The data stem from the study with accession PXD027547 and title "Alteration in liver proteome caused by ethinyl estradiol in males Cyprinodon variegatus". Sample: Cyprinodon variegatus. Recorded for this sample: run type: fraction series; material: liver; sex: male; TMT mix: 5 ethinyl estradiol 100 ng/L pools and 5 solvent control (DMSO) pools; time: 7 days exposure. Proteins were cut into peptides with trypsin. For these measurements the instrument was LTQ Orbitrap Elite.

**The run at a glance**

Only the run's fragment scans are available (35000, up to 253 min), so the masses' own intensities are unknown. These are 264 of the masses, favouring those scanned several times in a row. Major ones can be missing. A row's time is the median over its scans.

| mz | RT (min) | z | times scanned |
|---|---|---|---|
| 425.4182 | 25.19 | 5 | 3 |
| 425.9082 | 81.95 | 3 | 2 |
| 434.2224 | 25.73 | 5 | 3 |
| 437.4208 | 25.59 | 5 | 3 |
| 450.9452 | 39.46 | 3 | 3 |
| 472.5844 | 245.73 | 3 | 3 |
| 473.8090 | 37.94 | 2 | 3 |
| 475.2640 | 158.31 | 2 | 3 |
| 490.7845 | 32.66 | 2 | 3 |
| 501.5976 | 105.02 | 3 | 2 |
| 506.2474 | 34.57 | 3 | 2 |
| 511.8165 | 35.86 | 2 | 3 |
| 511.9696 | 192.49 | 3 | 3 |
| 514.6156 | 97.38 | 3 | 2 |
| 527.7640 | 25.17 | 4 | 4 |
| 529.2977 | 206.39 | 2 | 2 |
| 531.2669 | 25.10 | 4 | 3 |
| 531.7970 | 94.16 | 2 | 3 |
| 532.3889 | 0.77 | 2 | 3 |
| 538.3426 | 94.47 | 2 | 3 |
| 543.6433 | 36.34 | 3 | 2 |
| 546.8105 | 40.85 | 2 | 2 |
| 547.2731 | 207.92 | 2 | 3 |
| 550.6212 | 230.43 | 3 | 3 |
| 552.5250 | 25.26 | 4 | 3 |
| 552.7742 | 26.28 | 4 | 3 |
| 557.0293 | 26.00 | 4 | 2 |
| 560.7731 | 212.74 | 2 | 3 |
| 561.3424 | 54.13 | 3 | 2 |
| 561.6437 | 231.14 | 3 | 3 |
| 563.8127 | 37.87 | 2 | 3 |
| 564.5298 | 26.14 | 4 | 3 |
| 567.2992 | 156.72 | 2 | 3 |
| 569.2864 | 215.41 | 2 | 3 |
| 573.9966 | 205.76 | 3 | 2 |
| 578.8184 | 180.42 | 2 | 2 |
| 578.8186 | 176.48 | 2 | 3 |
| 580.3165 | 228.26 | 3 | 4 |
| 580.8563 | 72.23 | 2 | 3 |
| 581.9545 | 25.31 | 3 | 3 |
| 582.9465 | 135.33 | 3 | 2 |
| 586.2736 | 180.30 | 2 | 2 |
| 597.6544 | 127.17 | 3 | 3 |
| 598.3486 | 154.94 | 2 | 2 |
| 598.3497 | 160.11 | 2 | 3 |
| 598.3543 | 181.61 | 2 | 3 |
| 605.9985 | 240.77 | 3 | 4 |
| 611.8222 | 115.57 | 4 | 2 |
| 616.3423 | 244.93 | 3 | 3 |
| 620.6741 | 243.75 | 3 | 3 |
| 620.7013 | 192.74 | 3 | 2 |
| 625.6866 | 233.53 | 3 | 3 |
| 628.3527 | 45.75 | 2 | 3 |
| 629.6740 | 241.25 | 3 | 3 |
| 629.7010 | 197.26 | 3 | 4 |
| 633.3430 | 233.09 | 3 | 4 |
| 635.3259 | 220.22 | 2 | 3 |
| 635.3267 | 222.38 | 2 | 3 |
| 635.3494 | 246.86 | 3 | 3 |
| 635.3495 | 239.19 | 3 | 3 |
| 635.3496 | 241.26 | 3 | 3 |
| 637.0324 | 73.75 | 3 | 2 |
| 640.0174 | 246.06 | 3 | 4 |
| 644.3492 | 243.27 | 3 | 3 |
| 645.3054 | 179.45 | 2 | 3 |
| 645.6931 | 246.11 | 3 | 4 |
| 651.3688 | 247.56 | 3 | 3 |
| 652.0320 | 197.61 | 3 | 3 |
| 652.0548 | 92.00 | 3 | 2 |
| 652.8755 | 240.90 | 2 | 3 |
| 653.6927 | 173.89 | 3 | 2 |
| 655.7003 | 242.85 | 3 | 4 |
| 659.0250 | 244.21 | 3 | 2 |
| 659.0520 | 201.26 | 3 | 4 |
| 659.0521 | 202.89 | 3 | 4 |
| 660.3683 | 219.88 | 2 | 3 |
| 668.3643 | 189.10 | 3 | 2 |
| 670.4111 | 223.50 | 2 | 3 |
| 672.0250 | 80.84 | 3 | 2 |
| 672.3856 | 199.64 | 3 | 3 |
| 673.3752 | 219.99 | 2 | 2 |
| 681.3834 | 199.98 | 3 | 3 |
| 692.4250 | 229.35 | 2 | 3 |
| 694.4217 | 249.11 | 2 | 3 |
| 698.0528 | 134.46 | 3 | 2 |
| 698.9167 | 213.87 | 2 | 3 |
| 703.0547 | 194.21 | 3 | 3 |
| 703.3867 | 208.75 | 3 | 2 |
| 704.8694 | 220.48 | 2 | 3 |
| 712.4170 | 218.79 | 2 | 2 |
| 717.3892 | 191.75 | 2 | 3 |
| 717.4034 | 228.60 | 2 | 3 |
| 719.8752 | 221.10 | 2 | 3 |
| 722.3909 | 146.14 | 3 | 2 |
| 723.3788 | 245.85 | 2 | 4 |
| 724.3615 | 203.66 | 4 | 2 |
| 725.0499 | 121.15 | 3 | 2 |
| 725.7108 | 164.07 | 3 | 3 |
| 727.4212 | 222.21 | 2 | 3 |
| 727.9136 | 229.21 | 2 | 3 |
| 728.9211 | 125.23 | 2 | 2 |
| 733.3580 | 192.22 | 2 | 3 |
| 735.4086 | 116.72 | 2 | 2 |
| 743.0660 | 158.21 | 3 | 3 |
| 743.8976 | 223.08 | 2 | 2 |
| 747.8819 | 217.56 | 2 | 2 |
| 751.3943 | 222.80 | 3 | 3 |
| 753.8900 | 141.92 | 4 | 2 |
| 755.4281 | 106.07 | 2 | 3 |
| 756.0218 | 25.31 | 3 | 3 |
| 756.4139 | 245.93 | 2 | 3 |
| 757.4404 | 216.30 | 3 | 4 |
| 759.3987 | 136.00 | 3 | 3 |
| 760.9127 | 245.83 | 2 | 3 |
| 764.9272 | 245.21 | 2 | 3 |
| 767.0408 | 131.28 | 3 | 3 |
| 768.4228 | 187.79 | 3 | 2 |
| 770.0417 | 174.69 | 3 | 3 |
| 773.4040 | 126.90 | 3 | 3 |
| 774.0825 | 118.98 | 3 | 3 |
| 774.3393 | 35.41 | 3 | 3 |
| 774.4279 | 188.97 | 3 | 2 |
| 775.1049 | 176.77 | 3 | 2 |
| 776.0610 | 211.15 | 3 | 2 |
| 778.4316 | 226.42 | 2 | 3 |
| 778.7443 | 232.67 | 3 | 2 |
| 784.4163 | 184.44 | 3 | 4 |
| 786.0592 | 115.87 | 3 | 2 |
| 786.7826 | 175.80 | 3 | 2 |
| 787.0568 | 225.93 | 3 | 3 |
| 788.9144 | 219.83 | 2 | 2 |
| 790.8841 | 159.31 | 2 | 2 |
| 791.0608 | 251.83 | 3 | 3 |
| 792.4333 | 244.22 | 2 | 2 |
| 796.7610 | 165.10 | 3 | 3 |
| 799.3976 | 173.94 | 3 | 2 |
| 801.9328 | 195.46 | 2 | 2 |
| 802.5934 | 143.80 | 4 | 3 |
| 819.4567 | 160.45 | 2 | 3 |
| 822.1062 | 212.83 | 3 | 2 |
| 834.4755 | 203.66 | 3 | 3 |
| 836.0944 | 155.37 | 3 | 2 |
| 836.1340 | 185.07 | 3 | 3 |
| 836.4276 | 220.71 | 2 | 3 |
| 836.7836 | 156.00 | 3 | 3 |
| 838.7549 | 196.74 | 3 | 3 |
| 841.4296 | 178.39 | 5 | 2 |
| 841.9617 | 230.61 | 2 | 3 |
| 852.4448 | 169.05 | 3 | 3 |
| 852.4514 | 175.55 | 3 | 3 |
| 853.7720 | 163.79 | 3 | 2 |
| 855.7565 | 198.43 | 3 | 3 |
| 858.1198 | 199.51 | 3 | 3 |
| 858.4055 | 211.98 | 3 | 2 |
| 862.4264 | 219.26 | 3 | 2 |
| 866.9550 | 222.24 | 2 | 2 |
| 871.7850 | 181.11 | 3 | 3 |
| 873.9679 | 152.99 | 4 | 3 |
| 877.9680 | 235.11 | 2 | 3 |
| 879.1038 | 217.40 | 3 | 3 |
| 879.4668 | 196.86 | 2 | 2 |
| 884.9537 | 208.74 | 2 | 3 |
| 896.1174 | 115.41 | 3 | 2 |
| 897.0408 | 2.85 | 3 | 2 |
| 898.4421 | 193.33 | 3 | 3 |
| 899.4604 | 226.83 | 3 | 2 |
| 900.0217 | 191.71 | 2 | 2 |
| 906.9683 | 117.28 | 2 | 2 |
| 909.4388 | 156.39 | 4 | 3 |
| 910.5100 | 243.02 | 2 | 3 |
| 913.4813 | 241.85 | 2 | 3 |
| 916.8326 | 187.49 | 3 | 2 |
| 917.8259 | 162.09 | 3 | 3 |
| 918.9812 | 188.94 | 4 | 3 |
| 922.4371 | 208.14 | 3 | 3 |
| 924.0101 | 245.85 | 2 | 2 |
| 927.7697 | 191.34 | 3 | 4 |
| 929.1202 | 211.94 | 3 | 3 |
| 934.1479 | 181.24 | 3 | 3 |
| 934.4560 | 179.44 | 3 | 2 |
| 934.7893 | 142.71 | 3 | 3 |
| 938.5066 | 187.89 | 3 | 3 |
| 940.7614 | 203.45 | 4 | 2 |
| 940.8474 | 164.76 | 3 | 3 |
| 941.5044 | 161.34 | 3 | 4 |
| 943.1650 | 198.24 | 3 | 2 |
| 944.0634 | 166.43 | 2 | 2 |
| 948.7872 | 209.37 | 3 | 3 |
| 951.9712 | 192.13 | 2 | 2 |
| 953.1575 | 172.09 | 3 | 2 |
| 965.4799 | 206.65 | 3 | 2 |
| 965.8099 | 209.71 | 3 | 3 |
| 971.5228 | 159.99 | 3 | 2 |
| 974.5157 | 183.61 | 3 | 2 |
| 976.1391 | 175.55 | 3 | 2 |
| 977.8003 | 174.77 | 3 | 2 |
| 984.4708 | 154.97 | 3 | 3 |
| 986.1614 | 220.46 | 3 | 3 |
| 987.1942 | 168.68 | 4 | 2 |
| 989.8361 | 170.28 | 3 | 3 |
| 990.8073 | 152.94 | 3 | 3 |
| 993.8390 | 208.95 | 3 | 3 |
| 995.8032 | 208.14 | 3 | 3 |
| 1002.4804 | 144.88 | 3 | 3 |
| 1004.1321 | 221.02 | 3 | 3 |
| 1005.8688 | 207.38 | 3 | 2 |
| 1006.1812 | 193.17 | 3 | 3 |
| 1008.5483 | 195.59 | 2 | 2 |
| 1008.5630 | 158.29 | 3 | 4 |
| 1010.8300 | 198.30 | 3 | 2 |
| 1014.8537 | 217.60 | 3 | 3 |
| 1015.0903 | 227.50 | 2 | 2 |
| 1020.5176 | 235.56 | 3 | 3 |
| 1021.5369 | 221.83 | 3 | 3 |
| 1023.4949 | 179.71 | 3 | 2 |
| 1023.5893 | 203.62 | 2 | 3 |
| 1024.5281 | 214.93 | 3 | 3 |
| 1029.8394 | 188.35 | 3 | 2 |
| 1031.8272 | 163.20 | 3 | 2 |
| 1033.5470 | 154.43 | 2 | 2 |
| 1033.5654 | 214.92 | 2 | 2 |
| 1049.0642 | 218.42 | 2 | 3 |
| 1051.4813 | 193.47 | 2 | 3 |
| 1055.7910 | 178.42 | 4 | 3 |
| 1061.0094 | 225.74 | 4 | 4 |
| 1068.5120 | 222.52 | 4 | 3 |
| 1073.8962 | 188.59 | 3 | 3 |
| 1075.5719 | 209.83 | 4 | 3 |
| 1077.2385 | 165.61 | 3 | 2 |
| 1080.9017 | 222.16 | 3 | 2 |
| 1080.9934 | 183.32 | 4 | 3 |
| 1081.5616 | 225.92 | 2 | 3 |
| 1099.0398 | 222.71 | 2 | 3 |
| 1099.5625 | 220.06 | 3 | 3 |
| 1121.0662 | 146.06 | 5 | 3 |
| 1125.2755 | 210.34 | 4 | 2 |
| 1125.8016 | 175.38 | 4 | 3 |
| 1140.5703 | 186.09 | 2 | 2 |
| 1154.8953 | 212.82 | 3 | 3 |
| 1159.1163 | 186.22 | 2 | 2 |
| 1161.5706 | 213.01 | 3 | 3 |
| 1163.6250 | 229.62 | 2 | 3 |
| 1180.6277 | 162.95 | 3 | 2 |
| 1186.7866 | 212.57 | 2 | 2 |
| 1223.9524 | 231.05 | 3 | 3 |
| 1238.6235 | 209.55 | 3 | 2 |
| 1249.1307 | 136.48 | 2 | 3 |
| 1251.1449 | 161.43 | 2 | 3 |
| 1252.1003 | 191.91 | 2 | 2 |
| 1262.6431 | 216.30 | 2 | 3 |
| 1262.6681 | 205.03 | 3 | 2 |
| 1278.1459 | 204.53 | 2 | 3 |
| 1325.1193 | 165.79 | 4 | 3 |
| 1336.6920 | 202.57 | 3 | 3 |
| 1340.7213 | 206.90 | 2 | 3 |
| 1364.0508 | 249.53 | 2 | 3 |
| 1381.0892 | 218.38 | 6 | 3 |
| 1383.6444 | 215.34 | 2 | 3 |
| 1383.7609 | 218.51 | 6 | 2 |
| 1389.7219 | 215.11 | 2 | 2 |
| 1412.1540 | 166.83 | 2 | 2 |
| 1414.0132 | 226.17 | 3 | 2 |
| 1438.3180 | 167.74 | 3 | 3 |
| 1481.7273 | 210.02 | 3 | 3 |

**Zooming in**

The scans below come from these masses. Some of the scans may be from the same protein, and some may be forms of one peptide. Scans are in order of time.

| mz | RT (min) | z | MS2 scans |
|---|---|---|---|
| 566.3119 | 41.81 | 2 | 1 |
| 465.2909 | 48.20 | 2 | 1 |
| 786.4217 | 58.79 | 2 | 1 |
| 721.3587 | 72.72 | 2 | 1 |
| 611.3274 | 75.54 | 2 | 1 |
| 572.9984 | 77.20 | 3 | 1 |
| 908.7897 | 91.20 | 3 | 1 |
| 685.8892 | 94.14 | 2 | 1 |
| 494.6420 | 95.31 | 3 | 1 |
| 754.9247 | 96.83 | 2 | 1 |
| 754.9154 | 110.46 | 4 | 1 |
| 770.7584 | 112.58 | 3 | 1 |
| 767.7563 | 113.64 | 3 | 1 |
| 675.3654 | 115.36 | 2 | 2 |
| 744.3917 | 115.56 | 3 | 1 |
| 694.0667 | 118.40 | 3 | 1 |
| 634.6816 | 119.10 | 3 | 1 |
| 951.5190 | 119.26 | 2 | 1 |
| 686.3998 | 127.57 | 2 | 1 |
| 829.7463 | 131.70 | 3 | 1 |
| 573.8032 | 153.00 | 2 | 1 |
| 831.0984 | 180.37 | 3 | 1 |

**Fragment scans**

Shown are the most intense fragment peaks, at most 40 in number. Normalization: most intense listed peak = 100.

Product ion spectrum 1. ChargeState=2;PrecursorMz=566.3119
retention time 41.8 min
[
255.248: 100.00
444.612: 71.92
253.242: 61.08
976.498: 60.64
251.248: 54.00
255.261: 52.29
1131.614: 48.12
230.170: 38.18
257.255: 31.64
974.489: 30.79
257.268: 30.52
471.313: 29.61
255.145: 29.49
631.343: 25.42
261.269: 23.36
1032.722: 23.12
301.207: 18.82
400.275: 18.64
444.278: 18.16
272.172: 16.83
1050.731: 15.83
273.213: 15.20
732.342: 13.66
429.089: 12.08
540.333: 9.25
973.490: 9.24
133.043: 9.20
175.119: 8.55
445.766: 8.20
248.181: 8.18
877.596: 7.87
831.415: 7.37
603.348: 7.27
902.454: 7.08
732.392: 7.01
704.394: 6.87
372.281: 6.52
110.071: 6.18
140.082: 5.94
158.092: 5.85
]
Best match: [TMT6plex]-AVAC[Carbamidomethyl]TQPR, probability 0.99
Source protein: ATP-dependent RNA helicase DHX15 (A0A3Q2CVB0)
Ions assigned:
| m/z | ion |
|---|---|
| 133.043 | immonium C(cam) |
| 158.092 | y1-NH3 |
| 175.119 | y1 |
| 230.170 | cleaved tag |
| 255.145 | y2-NH3 |
| 272.172 | y2 |
| 273.213 | a1 |
| 301.207 | b1 |
| 372.281 | a2 |
| 400.275 | b2 |
| 471.313 | b3 |
| 603.348 | a4 |
| 631.343 | b4 |
| 704.394 | a5 |
| 732.342 | y6 |
| 732.392 | b5 |
| 831.415 | y7 |
| 1131.614 | parent |

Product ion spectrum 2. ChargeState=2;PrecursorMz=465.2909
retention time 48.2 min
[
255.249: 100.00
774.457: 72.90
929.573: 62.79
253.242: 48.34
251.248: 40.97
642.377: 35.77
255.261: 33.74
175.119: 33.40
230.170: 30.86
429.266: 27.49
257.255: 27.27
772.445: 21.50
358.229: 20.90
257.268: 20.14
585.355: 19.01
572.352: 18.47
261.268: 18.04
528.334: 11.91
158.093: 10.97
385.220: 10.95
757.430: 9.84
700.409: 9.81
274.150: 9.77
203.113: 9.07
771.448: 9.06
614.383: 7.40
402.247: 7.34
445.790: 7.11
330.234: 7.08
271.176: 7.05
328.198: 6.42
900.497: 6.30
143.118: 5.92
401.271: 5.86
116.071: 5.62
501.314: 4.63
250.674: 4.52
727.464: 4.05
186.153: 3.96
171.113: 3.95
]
Best match: [TMT6plex]-QAVGGIR, probability 0.99
Source protein: Dicarboxylate carrier UCP2 (A0A3Q2DR56)
Ions assigned:
| m/z | ion |
|---|---|
| 158.093 | y1-NH3 |
| 175.119 | y1 |
| 230.170 | cleaved tag |
| 271.176 | y2-NH3 |
| 328.198 | y3-NH3 |
| 330.234 | a1 |
| 358.229 | b1 |
| 385.220 | y4-NH3 |
| 401.271 | a2 |
| 402.247 | y4 |
| 429.266 | b2 |
| 501.314 | y5 |
| 528.334 | b3 |
| 572.352 | y6 |
| 585.355 | b4 |
| 614.383 | a5 |
| 642.377 | b5 |
| 929.573 | parent |

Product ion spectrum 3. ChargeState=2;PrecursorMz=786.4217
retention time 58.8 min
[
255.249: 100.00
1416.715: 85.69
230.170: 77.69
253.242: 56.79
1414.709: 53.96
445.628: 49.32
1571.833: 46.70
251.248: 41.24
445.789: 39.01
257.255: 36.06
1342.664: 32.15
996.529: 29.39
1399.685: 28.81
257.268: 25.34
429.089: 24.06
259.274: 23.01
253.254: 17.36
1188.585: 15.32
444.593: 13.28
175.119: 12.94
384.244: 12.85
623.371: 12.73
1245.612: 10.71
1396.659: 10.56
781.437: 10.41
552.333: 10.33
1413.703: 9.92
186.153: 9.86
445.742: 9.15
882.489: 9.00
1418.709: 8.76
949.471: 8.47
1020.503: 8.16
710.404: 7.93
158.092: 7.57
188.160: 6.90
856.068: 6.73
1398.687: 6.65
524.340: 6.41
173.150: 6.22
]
Best match: [TMT6plex]-PGPAASATNVGASSR, probability 0.99
Source protein: Protein transport protein Sec61 subunit beta (A0A3Q2CQE6)
Ions assigned:
| m/z | ion |
|---|---|
| 158.092 | y1-NH3 |
| 175.119 | y1 |
| 230.170 | cleaved tag |
| 384.244 | b2 |
| 524.340 | a4 |
| 552.333 | b4 |
| 623.371 | b5 |
| 710.404 | b6 |
| 781.437 | b7 |
| 882.489 | b8 |
| 949.471 | y10 |
| 996.529 | b9 |
| 1020.503 | y11 |
| 1188.585 | y13 |
| 1245.612 | y14 |
| 1571.833 | parent |

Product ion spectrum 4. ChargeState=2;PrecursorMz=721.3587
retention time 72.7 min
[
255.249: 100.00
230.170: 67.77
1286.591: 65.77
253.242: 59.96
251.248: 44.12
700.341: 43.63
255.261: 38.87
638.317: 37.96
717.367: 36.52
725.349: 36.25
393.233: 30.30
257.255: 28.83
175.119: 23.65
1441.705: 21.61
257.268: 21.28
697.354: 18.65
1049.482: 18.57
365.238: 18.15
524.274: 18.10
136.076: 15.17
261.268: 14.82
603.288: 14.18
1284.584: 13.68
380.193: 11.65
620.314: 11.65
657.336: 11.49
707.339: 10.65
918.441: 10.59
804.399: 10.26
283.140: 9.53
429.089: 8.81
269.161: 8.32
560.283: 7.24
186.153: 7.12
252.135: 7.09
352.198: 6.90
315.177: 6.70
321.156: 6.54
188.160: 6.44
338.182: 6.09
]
Best match: [TMT6plex]-YMNSPPGQYR, probability 0.99
Source protein: Dicarboxylate carrier UCP2 (A0A3Q2DR56)
Ions assigned:
| m/z | ion |
|---|---|
| 136.076 | immonium Y |
| 175.119 | y1 |
| 230.170 | cleaved tag |
| 252.135 | internal-PPG |
| 283.140 | internal-PGQ |
| 321.156 | y2-NH3 |
| 338.182 | y2 |
| 365.238 | a1 |
| 380.193 | internal-PPGQ |
| 393.233 | b1 |
| 524.274 | b2 |
| 603.288 | y5-NH3 |
| 620.314 | y5 |
| 638.317 | b3 |
| 697.354 | a4 |
| 700.341 | y6-NH3 |
| 707.339 | b4-H2O |
| 717.367 | y6 |
| 725.349 | b4 |
| 804.399 | y7 |
| 918.441 | y8 |
| 1049.482 | y9 |
| 1441.705 | parent |

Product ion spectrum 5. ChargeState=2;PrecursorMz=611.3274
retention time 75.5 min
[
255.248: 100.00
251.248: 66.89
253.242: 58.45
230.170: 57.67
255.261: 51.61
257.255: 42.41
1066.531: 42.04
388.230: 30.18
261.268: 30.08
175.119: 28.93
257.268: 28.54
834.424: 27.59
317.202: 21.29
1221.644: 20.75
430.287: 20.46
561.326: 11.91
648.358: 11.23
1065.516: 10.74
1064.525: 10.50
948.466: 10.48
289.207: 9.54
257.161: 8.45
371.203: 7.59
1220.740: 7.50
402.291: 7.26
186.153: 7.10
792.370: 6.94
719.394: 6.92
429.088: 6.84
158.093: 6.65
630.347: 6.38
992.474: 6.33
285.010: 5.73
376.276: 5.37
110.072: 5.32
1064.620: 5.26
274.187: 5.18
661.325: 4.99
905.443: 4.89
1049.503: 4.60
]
Best match: [TMT6plex]-SLMSADNVR, probability 0.99
Source protein: ATP-dependent RNA helicase DHX15 (A0A3Q2CVB0)
Ions assigned:
| m/z | ion |
|---|---|
| 158.093 | y1-NH3 |
| 175.119 | y1 |
| 230.170 | cleaved tag |
| 257.161 | y2-NH3 |
| 274.187 | y2 |
| 289.207 | a1 |
| 317.202 | b1 |
| 371.203 | y3-NH3 |
| 388.230 | y3 |
| 402.291 | a2 |
| 430.287 | b2 |
| 561.326 | b3 |
| 630.347 | b4-H2O |
| 648.358 | b4 |
| 661.325 | y6 |
| 719.394 | b5 |
| 792.370 | y7 |
| 834.424 | b6 |
| 905.443 | y8 |
| 948.466 | b7 |
| 1221.644 | parent |

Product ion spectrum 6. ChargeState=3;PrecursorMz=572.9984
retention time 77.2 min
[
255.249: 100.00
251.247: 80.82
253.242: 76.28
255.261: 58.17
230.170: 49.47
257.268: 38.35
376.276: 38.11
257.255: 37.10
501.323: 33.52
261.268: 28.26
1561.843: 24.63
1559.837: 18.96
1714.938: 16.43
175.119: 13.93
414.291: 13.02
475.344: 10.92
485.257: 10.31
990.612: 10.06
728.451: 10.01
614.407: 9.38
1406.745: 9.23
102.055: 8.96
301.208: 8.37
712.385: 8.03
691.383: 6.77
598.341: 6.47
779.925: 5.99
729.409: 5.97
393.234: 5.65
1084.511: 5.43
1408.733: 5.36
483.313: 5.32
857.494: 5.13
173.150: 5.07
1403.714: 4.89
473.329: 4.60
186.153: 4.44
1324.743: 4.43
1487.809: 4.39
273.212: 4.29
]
Best match: [TMT6plex]-YFEK[TMT6plex]GEEK[TMT6plex], probability 0.90
Source protein: Protein disulfide isomerase family A, member 5 (A0A3Q2GQW5)
Ions assigned:
| m/z | ion |
|---|---|
| 102.055 | immonium E |
| 230.170 | cleaved tag |
| 376.276 | y1 |
| 393.234 | b1 |
| 691.383 | y4 |
| 1324.743 | y7 |

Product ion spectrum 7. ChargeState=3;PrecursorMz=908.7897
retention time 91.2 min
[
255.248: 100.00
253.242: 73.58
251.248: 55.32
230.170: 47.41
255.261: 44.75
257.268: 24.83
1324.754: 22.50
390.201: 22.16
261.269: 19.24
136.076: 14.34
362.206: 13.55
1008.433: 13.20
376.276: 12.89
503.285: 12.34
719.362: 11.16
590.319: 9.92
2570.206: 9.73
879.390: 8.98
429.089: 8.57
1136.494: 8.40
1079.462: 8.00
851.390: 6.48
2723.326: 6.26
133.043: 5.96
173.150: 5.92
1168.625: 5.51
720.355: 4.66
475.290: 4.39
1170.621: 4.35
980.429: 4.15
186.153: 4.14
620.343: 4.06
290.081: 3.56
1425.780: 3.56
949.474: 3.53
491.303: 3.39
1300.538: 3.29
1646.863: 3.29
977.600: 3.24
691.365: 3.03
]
Best match: [TMT6plex]-C[Carbamidomethyl]ISEC[Carbamidomethyl]EAGYTPSYK[TMT6plex]EDK[TMT6plex], probability 0.99
Source protein: Cathepsin B (A0A3Q2CT51)
Ions assigned:
| m/z | ion |
|---|---|
| 133.043 | immonium C(cam) |
| 136.076 | immonium Y |
| 230.170 | cleaved tag |
| 362.206 | a1 |
| 376.276 | y1 |
| 390.201 | b1 |
| 475.290 | a2 |
| 491.303 | y2 |
| 503.285 | b2 |
| 590.319 | b3 |
| 620.343 | y3 |
| 691.365 | a4 |
| 719.362 | b4 |
| 851.390 | a5 |
| 879.390 | b5 |
| 977.600 | y4 |
| 1008.433 | b6 |
| 1079.462 | b7 |
| 1136.494 | b8 |
| 1324.754 | y7 |
| 1425.780 | y8 |

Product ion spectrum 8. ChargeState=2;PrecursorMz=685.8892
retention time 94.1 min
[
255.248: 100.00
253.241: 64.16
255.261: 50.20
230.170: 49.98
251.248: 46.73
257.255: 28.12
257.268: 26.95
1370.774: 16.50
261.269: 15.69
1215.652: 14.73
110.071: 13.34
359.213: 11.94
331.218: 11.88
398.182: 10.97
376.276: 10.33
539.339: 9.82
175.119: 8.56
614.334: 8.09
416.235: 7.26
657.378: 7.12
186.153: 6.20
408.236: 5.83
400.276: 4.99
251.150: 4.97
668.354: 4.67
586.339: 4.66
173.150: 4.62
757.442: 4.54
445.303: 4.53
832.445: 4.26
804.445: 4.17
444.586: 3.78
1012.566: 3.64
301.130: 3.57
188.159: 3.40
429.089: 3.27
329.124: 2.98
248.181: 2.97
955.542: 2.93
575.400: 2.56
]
Best match: [TMT6plex]-EGPTAFYK[TMT6plex], probability 0.90
Source protein: Dicarboxylate carrier UCP2 (A0A3Q2DR56)
Ions assigned:
| m/z | ion |
|---|---|
| 230.170 | cleaved tag |
| 331.218 | a1 |
| 359.213 | b1 |
| 376.276 | y1 |
| 416.235 | b2 |
| 539.339 | y2 |
| 586.339 | a4 |
| 614.334 | b4 |
| 757.442 | y4 |
| 804.445 | a6 |
| 832.445 | b6 |
| 955.542 | y6 |
| 1012.566 | y7 |
| 1370.774 | parent |

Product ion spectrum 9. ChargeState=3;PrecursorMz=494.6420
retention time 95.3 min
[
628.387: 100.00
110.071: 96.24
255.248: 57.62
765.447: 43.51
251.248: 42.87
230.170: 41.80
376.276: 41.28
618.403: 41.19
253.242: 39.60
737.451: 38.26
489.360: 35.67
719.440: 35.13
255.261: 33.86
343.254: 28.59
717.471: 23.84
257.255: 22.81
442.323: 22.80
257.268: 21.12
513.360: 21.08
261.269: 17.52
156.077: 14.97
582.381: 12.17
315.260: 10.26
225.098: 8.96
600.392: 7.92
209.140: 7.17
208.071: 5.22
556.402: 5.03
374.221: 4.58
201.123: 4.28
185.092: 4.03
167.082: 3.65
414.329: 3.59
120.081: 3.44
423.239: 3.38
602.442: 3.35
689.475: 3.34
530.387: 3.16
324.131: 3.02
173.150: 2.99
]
Best match: [TMT6plex]-LVAN[Deamidated]HVELK[TMT6plex], probability 0.99
Source protein: Dolichyl-diphosphooligosaccharide--protein glycosyltransferase subunit 2 (A0A3Q2C847)
Ions assigned:
| m/z | ion |
|---|---|
| 110.071 | immonium H |
| 230.170 | cleaved tag |
| 315.260 | a1 |
| 324.131 | internal-AN[Deamidated]H |
| 343.254 | b1 |
| 374.221 | b5-H2O²⁺ |
| 376.276 | y1 |
| 414.329 | a2 |
| 442.323 | b2 |
| 489.360 | y2 |
| 513.360 | b3 |
| 600.392 | y3-H2O |
| 618.403 | y3 |
| 628.387 | b4 |
| 717.471 | y4 |
| 737.451 | a5 |
| 765.447 | b5 |

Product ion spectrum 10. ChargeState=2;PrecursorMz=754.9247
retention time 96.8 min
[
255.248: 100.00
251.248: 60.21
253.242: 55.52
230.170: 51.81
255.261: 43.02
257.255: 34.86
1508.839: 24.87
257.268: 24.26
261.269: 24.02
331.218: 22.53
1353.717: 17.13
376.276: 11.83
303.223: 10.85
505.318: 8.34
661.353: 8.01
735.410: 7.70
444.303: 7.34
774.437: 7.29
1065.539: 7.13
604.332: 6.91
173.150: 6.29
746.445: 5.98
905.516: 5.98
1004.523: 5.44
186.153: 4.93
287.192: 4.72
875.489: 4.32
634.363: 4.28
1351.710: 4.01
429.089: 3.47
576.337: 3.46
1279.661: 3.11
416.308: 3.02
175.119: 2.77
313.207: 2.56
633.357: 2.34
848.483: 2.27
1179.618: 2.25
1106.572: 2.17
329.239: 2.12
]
Best match: [TMT6plex]-TLC[Carbamidomethyl]GLTEEK[TMT6plex], probability 0.99
Source protein: Lon protease homolog, mitochondrial (LONP1, A0A3Q2DVP3)
Ions assigned:
| m/z | ion |
|---|---|
| 230.170 | cleaved tag |
| 303.223 | a1 |
| 331.218 | b1 |
| 376.276 | y1 |
| 416.308 | a2 |
| 444.303 | b2 |
| 505.318 | y2 |
| 576.337 | a3 |
| 604.332 | b3 |
| 633.357 | a4 |
| 634.363 | y3 |
| 661.353 | b4 |
| 735.410 | y4 |
| 746.445 | a5 |
| 774.437 | b5 |
| 848.483 | y5 |
| 875.489 | b6 |
| 905.516 | y6 |
| 1004.523 | b7 |
| 1065.539 | y7 |
| 1508.839 | parent |

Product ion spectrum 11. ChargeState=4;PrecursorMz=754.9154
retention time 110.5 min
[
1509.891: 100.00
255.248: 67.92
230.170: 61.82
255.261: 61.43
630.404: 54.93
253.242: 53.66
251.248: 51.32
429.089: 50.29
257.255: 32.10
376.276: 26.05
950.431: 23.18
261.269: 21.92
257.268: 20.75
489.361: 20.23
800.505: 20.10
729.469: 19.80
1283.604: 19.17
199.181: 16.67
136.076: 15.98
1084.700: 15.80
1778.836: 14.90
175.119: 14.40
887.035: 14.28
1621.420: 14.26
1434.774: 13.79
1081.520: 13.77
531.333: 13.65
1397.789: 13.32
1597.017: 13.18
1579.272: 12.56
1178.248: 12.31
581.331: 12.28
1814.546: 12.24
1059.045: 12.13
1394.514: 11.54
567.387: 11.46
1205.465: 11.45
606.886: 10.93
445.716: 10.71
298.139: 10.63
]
Best match: [TMT6plex]-VTTVVATPGQGPDRPQEVSYTDIK[TMT6plex], probability 0.90
Source protein: a variant or close relative of Glycogen synthase kinase-3 beta (A0A3Q2FVV1)
Ions assigned:
| m/z | ion |
|---|---|
| 136.076 | immonium Y |
| 230.170 | cleaved tag |
| 376.276 | y1 |
| 489.361 | y2 |
| 531.333 | b3 |
| 630.404 | b4 |
| 729.469 | b5 |
| 800.505 | b6 |
| 1434.774 | b13-H2O |

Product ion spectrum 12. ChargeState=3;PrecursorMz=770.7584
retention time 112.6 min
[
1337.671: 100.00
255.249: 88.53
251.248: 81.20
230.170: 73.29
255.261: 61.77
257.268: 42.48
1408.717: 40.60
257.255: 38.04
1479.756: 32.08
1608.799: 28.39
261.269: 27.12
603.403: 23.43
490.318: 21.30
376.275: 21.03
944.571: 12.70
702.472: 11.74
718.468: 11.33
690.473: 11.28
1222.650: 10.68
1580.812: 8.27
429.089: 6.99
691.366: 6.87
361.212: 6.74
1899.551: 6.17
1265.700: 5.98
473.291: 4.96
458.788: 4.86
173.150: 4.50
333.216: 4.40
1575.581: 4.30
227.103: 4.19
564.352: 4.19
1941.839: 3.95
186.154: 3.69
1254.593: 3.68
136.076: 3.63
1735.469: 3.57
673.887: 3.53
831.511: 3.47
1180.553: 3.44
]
Best match: [TMT6plex]-MK[TMT6plex]PEYDDAAEVLNK[TMT6plex], probability 0.99
Source protein: Protein disulfide isomerase family A, member 5 (A0A3Q2GQW5)
Ions assigned:
| m/z | ion |
|---|---|
| 136.076 | immonium Y |
| 227.103 | internal-PE |
| 230.170 | cleaved tag |
| 333.216 | a1 |
| 361.212 | b1 |
| 376.275 | y1 |
| 473.291 | y2-NH3 |
| 490.318 | y2 |
| 603.403 | y3 |
| 690.473 | a2 |
| 702.472 | y4 |
| 718.468 | b2 |
| 831.511 | y5 |
| 944.571 | b4 |
| 1222.650 | b6 |
| 1337.671 | b7 |
| 1408.717 | b8 |
| 1479.756 | b9 |
| 1580.812 | a10 |
| 1608.799 | b10 |

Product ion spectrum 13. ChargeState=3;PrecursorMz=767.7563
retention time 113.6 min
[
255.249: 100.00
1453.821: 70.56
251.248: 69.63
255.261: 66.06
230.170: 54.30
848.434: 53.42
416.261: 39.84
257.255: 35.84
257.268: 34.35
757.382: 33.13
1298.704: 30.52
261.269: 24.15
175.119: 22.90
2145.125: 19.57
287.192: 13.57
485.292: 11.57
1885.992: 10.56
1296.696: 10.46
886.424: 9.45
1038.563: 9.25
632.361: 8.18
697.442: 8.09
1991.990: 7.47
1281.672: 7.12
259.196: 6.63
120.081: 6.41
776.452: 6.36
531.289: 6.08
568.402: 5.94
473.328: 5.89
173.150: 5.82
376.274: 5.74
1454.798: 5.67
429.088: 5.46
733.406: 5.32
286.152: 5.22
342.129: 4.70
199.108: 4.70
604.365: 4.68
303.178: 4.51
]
Best match: [TMT6plex]-GPTFTDPLK[TMT6plex]EPEDLQR, probability 0.99
Source protein: Uroporphyrinogen decarboxylase (A0A3Q2CIS0)
Ions assigned:
| m/z | ion |
|---|---|
| 120.081 | immonium F |
| 175.119 | y1 |
| 230.170 | cleaved tag |
| 259.196 | a1 |
| 286.152 | y2-NH3 |
| 287.192 | b1 |
| 303.178 | y2 |
| 342.129 | internal-PED |
| 416.261 | y3 |
| 485.292 | b3 |
| 531.289 | y4 |
| 568.402 | internal-PLK[TMT6plex] |
| 604.365 | a4 |
| 632.361 | b4 |
| 697.442 | internal-PLK[TMT6plex]E |
| 733.406 | b5 |
| 757.382 | y6 |
| 848.434 | b6 |
| 886.424 | y7 |
| 1453.821 | y10 |
| 1885.992 | b13 |

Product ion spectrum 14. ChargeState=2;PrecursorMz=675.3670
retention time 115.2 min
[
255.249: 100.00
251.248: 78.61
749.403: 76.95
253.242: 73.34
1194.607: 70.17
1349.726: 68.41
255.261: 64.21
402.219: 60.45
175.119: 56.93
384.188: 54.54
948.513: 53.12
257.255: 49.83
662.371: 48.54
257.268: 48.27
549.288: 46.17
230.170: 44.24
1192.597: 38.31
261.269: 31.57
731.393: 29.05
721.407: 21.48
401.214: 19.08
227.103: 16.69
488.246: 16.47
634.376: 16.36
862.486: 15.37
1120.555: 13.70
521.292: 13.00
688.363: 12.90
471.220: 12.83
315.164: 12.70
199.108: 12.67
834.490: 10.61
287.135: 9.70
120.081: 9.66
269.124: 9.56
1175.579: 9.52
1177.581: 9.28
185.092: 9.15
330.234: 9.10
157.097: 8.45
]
Best match: [TMT6plex]-GDFLSISPER, probability 0.99
Source protein: Dolichyl-diphosphooligosaccharide--protein glycosyltransferase subunit DAD1 (A0A3Q2CPQ4)
Ions assigned:
| m/z | ion |
|---|---|
| 120.081 | immonium F |
| 175.119 | y1 |
| 230.170 | cleaved tag |
| 287.135 | y2-NH3 |
| 384.188 | y3-NH3 |
| 401.214 | y3 |
| 402.219 | b2 |
| 471.220 | y4-NH3 |
| 488.246 | y4 |
| 521.292 | a3 |
| 549.288 | b3 |
| 634.376 | a4 |
| 662.371 | b4 |
| 688.363 | y6 |
| 721.407 | a5 |
| 731.393 | b5-H2O |
| 749.403 | b5 |
| 834.490 | a6 |
| 862.486 | b6 |
| 948.513 | y8 |
| 1349.726 | parent |

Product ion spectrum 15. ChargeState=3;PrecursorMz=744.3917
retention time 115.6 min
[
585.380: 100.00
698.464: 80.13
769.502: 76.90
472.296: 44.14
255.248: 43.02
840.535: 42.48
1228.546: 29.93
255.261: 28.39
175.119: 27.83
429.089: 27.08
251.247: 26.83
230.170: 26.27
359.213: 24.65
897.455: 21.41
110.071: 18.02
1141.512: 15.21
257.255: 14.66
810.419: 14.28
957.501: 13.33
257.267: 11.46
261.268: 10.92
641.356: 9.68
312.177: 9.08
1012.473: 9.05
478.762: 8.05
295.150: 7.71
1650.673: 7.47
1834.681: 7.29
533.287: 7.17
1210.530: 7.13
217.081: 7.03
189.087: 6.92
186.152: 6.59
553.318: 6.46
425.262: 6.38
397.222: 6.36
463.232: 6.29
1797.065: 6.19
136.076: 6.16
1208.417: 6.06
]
Best match: [TMT6plex]-EILLAAVSEDSSM[Oxidation]SQIHR, probability 0.99
Source protein: Dolichyl-diphosphooligosaccharide--protein glycosyltransferase subunit 2 (A0A3Q2C847)
Ions assigned:
| m/z | ion |
|---|---|
| 110.071 | immonium H |
| 175.119 | y1 |
| 189.087 | internal-SE-CO |
| 217.081 | internal-SE |
| 230.170 | cleaved tag |
| 295.150 | y2-NH3 |
| 312.177 | y2 |
| 359.213 | b1 |
| 425.262 | y3 |
| 472.296 | b2 |
| 553.318 | y4 |
| 585.380 | b3 |
| 698.464 | b4 |
| 769.502 | b5 |
| 810.419 | y7-CH4SO |
| 840.535 | b6 |
| 897.455 | y8-CH4SO |
| 1012.473 | y9-CH4SO |
| 1228.546 | y11-CH4SO |

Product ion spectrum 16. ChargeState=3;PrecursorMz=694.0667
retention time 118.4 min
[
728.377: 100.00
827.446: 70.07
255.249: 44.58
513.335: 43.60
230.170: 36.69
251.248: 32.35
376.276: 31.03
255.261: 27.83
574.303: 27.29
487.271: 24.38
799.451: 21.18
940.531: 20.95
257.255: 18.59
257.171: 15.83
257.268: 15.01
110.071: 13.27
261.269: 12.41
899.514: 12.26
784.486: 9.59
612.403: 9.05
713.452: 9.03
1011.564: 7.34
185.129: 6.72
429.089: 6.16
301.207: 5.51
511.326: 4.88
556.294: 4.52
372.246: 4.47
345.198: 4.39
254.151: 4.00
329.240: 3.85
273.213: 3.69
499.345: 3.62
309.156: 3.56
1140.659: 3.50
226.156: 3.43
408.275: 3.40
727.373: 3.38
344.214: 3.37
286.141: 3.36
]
Best match: [TMT6plex]-AADSPGVLAAVDATVHK[TMT6plex], probability 0.99
Source protein: Protein disulfide isomerase family A, member 5 (A0A3Q2GQW5)
Ions assigned:
| m/z | ion |
|---|---|
| 110.071 | immonium H |
| 185.129 | internal-LA |
| 230.170 | cleaved tag |
| 254.151 | internal-PGV |
| 257.171 | y2²⁺ |
| 273.213 | a1 |
| 286.141 | internal-AVD |
| 301.207 | b1 |
| 372.246 | b2 |
| 376.276 | y1 |
| 487.271 | b3 |
| 513.335 | y2 |
| 556.294 | b4-H2O |
| 574.303 | b4 |
| 612.403 | y3 |
| 713.452 | y4 |
| 728.377 | b6 |
| 784.486 | y5 |
| 799.451 | a7 |
| 827.446 | b7 |
| 899.514 | y6 |
| 940.531 | b8 |
| 1011.564 | b9 |
| 1140.659 | y9 |

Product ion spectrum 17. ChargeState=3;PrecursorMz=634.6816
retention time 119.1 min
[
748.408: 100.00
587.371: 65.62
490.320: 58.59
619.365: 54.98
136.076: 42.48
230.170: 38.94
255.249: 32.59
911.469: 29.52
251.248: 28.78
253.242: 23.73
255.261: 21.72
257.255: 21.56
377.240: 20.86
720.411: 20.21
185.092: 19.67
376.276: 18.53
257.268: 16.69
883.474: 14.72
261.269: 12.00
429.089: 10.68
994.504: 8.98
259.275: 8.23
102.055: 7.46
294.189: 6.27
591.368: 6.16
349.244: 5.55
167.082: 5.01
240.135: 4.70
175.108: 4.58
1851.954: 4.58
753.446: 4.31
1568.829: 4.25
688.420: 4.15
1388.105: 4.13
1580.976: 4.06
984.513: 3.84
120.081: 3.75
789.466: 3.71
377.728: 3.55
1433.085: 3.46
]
Best match: [TMT6plex]-FLEEYTTTTPNK[TMT6plex], probability 0.99
Source protein: Dolichyl-diphosphooligosaccharide--protein glycosyltransferase subunit DAD1 (A0A3Q2CPQ4)
Ions assigned:
| m/z | ion |
|---|---|
| 102.055 | immonium E |
| 120.081 | immonium F |
| 136.076 | immonium Y |
| 230.170 | cleaved tag |
| 294.189 | y3²⁺ |
| 349.244 | a1 |
| 376.276 | y1 |
| 377.240 | b1 |
| 490.320 | b2 |
| 587.371 | y3 |
| 591.368 | a3 |
| 619.365 | b3 |
| 688.420 | y4 |
| 720.411 | a4 |
| 748.408 | b4 |
| 789.466 | y5 |
| 883.474 | a5 |
| 911.469 | b5 |
| 994.504 | b6-H2O |

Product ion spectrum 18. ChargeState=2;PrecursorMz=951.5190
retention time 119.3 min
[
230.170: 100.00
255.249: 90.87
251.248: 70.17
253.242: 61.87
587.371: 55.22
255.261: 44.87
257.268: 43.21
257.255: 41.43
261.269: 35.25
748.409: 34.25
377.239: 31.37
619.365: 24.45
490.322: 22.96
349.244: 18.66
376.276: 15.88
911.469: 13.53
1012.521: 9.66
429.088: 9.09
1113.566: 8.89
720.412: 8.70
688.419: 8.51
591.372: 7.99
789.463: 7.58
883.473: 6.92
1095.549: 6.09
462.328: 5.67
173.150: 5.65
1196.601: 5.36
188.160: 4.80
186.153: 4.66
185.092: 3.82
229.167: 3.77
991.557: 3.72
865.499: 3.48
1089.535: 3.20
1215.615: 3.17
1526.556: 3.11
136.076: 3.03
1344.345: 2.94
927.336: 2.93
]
Same neutral mass as scan 17, at another charge and at about the same time. The peaks in common include that scan's b2, b3, b4, b5, y1, y3, y4 and y5.
Best match: [TMT6plex]-FLEEYTTTTPNK[TMT6plex], probability 0.99
Source protein: Dolichyl-diphosphooligosaccharide--protein glycosyltransferase subunit DAD1 (A0A3Q2CPQ4)
Ions assigned:
| m/z | ion |
|---|---|
| 136.076 | immonium Y |
| 230.170 | cleaved tag |
| 349.244 | a1 |
| 376.276 | y1 |
| 377.239 | b1 |
| 462.328 | a2 |
| 490.322 | b2 |
| 587.371 | y3 |
| 591.372 | a3 |
| 619.365 | b3 |
| 688.419 | y4 |
| 720.412 | a4 |
| 748.409 | b4 |
| 789.463 | y5 |
| 883.473 | a5 |
| 911.469 | b5 |
| 991.557 | y7 |
| 1012.521 | b6 |
| 1095.549 | b7-H2O |
| 1113.566 | b7 |
| 1196.601 | b8-H2O |

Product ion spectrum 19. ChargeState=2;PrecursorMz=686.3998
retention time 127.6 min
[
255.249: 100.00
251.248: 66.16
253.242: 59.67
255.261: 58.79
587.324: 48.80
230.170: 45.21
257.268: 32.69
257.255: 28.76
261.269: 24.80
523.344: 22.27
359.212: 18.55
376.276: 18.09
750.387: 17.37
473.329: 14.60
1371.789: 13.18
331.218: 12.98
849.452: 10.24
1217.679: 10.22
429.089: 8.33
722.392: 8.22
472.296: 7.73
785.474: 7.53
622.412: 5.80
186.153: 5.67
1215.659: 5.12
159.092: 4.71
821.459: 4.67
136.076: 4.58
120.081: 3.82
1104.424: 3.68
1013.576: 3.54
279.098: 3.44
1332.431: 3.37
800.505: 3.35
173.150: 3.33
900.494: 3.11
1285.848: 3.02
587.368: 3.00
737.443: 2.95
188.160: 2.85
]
Best match: [TMT6plex]-ELDYVFK[TMT6plex], probability 0.99
Source protein: Uroporphyrinogen decarboxylase (A0A3Q2CIS0)
Ions assigned:
| m/z | ion |
|---|---|
| 120.081 | immonium F |
| 136.076 | immonium Y |
| 230.170 | cleaved tag |
| 331.218 | a1 |
| 359.212 | b1 |
| 376.276 | y1 |
| 472.296 | b2 |
| 523.344 | y2 |
| 587.324 | b3 |
| 622.412 | y3 |
| 722.392 | a4 |
| 750.387 | b4 |
| 785.474 | y4 |
| 821.459 | a5 |
| 849.452 | b5 |
| 900.494 | y5 |
| 1013.576 | y6 |
| 1371.789 | parent |

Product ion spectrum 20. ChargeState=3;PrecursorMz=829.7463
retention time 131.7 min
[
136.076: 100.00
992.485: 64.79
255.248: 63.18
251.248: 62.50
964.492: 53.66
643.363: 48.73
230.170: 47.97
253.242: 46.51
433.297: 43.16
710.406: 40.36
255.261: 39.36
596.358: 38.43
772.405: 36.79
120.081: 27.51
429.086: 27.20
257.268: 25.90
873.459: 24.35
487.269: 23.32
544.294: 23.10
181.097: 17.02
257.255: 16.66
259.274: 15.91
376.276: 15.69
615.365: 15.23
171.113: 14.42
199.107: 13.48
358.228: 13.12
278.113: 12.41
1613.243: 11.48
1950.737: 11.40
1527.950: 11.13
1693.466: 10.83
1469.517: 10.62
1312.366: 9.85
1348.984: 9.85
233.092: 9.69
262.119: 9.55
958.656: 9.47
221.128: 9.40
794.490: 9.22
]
Best match: [TMT6plex]-QEGVEGYPTFNYYNYGK[TMT6plex], probability 0.99
Source protein: Protein disulfide isomerase family A, member 5 (A0A3Q2GQW5)
Ions assigned:
| m/z | ion |
|---|---|
| 120.081 | immonium F |
| 136.076 | immonium Y |
| 171.113 | internal-PT-CO |
| 181.097 | internal-PT-H2O |
| 199.107 | internal-PT |
| 230.170 | cleaved tag |
| 262.119 | internal-FN |
| 278.113 | internal-NY |
| 358.228 | b1 |
| 376.276 | y1 |
| 433.297 | y2 |
| 487.269 | b2 |
| 544.294 | b3 |
| 596.358 | y3 |
| 615.365 | a4 |
| 643.363 | b4 |
| 710.406 | y4 |
| 772.405 | b5 |
| 873.459 | y5 |
| 964.492 | a7 |
| 992.485 | b7 |

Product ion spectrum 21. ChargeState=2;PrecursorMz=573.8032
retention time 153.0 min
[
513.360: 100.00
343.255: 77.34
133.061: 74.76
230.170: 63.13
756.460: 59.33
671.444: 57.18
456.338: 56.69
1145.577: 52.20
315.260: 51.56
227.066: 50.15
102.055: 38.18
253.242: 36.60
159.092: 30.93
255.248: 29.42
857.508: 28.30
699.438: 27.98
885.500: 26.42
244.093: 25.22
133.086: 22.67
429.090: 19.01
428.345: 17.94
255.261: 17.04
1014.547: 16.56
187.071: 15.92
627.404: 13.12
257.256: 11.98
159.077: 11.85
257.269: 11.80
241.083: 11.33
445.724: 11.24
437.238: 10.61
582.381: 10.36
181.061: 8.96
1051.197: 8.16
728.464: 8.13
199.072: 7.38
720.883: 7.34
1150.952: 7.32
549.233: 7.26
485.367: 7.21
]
Best match: [TMT6plex]-LLGWGEEN, probability 0.50; or [TMT6plex]-ILGWGEEN, probability 0.50
The I/L forms fit the peaks equally well.
Source protein: Cathepsin B (A0A3Q2CT51)
Ions assigned for the first candidate:
| m/z | ion |
|---|---|
| 102.055 | immonium E |
| 133.061 | y1 |
| 159.077 | internal-GE-CO |
| 159.092 | immonium W |
| 187.071 | internal-GE |
| 230.170 | cleaved tag |
| 244.093 | y2-H2O |
| 315.260 | a1 |
| 343.255 | b1 |
| 428.345 | a2 |
| 456.338 | b2 |
| 485.367 | a3 |
| 513.360 | b3 |
| 671.444 | a4 |
| 699.438 | b4 |
| 728.464 | a5 |
| 756.460 | b5 |
| 857.508 | a6 |
| 885.500 | b6 |
| 1014.547 | b7 |

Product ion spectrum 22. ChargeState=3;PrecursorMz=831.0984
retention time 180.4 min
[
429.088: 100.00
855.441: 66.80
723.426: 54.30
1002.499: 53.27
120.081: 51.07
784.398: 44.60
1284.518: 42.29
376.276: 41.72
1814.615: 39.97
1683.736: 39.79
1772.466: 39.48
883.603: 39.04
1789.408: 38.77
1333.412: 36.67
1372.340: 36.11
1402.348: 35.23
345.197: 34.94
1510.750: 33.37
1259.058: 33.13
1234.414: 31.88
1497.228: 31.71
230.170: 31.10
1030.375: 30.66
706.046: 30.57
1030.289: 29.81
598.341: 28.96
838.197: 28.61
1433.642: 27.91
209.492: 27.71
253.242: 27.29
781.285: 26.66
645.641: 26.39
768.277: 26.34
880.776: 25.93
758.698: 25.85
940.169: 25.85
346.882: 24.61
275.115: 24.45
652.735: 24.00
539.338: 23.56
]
Best match: [TMT6plex]-N[Deamidated]GPVEGAFLVYEDFPSYK[TMT6plex], probability 0.90
Source protein: Cathepsin B (A0A3Q2CT51)
Ions assigned:
| m/z | ion |
|---|---|
| 120.081 | immonium F |
| 230.170 | cleaved tag |
| 345.197 | b1 |
| 376.276 | y1 |
| 539.338 | y2 |
| 598.341 | b4 |
| 723.426 | y4 |
| 784.398 | b6 |
| 855.441 | b7 |
| 1002.499 | b8 |

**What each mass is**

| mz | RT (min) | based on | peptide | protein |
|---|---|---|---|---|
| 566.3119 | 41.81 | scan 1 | [TMT6plex]-AVAC[Carbamidomethyl]TQPR | ATP-dependent RNA helicase DHX15 (A0A3Q2CVB0) |
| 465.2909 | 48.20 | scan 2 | [TMT6plex]-QAVGGIR | Dicarboxylate carrier UCP2 (A0A3Q2DR56) |
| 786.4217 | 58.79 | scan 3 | [TMT6plex]-PGPAASATNVGASSR | Protein transport protein Sec61 subunit beta (A0A3Q2CQE6) |
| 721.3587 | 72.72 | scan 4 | [TMT6plex]-YMNSPPGQYR | Dicarboxylate carrier UCP2 (A0A3Q2DR56) |
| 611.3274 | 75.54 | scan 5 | [TMT6plex]-SLMSADNVR | ATP-dependent RNA helicase DHX15 (A0A3Q2CVB0) |
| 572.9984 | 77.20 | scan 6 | [TMT6plex]-YFEK[TMT6plex]GEEK[TMT6plex] | Protein disulfide isomerase family A, member 5 (A0A3Q2GQW5) |
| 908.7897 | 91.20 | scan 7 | [TMT6plex]-C[Carbamidomethyl]ISEC[Carbamidomethyl]EAGYTPSYK[TMT6plex]EDK[TMT6plex] | Cathepsin B (A0A3Q2CT51) |
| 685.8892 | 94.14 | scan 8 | [TMT6plex]-EGPTAFYK[TMT6plex] | Dicarboxylate carrier UCP2 (A0A3Q2DR56) |
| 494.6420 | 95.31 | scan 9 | [TMT6plex]-LVAN[Deamidated]HVELK[TMT6plex] | Dolichyl-diphosphooligosaccharide--protein glycosyltransferase subunit 2 (A0A3Q2C847) |
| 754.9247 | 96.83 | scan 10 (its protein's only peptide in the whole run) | [TMT6plex]-TLC[Carbamidomethyl]GLTEEK[TMT6plex] | LONP1 (rests on one peptide) |
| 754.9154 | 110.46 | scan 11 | [TMT6plex]-VTTVVATPGQGPDRPQEVSYTDIK[TMT6plex] | a variant or close relative of Glycogen synthase kinase-3 beta (A0A3Q2FVV1) |
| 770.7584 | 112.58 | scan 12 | [TMT6plex]-MK[TMT6plex]PEYDDAAEVLNK[TMT6plex] | Protein disulfide isomerase family A, member 5 (A0A3Q2GQW5) |
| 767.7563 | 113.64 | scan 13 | [TMT6plex]-GPTFTDPLK[TMT6plex]EPEDLQR | Uroporphyrinogen decarboxylase (A0A3Q2CIS0) |
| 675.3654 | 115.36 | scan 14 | [TMT6plex]-GDFLSISPER | Dolichyl-diphosphooligosaccharide--protein glycosyltransferase subunit DAD1 (A0A3Q2CPQ4) |
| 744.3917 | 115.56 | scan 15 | [TMT6plex]-EILLAAVSEDSSM[Oxidation]SQIHR | Dolichyl-diphosphooligosaccharide--protein glycosyltransferase subunit 2 (A0A3Q2C847) |
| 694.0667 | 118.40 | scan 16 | [TMT6plex]-AADSPGVLAAVDATVHK[TMT6plex] | Protein disulfide isomerase family A, member 5 (A0A3Q2GQW5) |
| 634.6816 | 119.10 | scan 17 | [TMT6plex]-FLEEYTTTTPNK[TMT6plex] | Dolichyl-diphosphooligosaccharide--protein glycosyltransferase subunit DAD1 (A0A3Q2CPQ4) |
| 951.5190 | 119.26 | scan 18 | [TMT6plex]-FLEEYTTTTPNK[TMT6plex] | Dolichyl-diphosphooligosaccharide--protein glycosyltransferase subunit DAD1 (A0A3Q2CPQ4) |
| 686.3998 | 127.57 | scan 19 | [TMT6plex]-ELDYVFK[TMT6plex] | Uroporphyrinogen decarboxylase (A0A3Q2CIS0) |
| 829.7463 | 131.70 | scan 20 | [TMT6plex]-QEGVEGYPTFNYYNYGK[TMT6plex] | Protein disulfide isomerase family A, member 5 (A0A3Q2GQW5) |
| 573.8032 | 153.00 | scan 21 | [TMT6plex]-LLGWGEEN (I or L uncertain) | Cathepsin B (A0A3Q2CT51) |
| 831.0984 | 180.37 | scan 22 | [TMT6plex]-N[Deamidated]GPVEGAFLVYEDFPSYK[TMT6plex] | Cathepsin B (A0A3Q2CT51) |

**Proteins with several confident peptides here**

- Scans 1 and 5: 2 peptides of ATP-dependent RNA helicase DHX15 (A0A3Q2CVB0). These scans cover residues 154-161 and 620-628 of its 762 residues.
- Scans 2, 4 and 8: 3 peptides of Dicarboxylate carrier UCP2 (A0A3Q2DR56). These scans cover residues 48-54, 239-248 and 261-268 of its 305 residues.
- Scans 6, 12, 16 and 20: 4 peptides of Protein disulfide isomerase family A, member 5 (A0A3Q2GQW5). These scans cover residues 154-184, 200-207 and 311-327 of its 363 residues.
- Scans 7, 21 and 22: 3 peptides of Cathepsin B (A0A3Q2CT51). These scans cover residues 206-222, 245-262 and 281-288 of its 335 residues.
- Scans 9 and 15: 2 peptides of Dolichyl-diphosphooligosaccharide--protein glycosyltransferase subunit 2 (A0A3Q2C847). These scans cover residues 112-129 and 360-368 of its 633 residues.
- Scans 13 and 19: 2 peptides of Uroporphyrinogen decarboxylase (A0A3Q2CIS0). These scans cover residues 47-62 and 72-78 of its 309 residues.
- Scans 14, 17 and 18: 2 peptides of Dolichyl-diphosphooligosaccharide--protein glycosyltransferase subunit DAD1 (A0A3Q2CPQ4). These scans cover residues 12-23 and 83-92 of its 113 residues.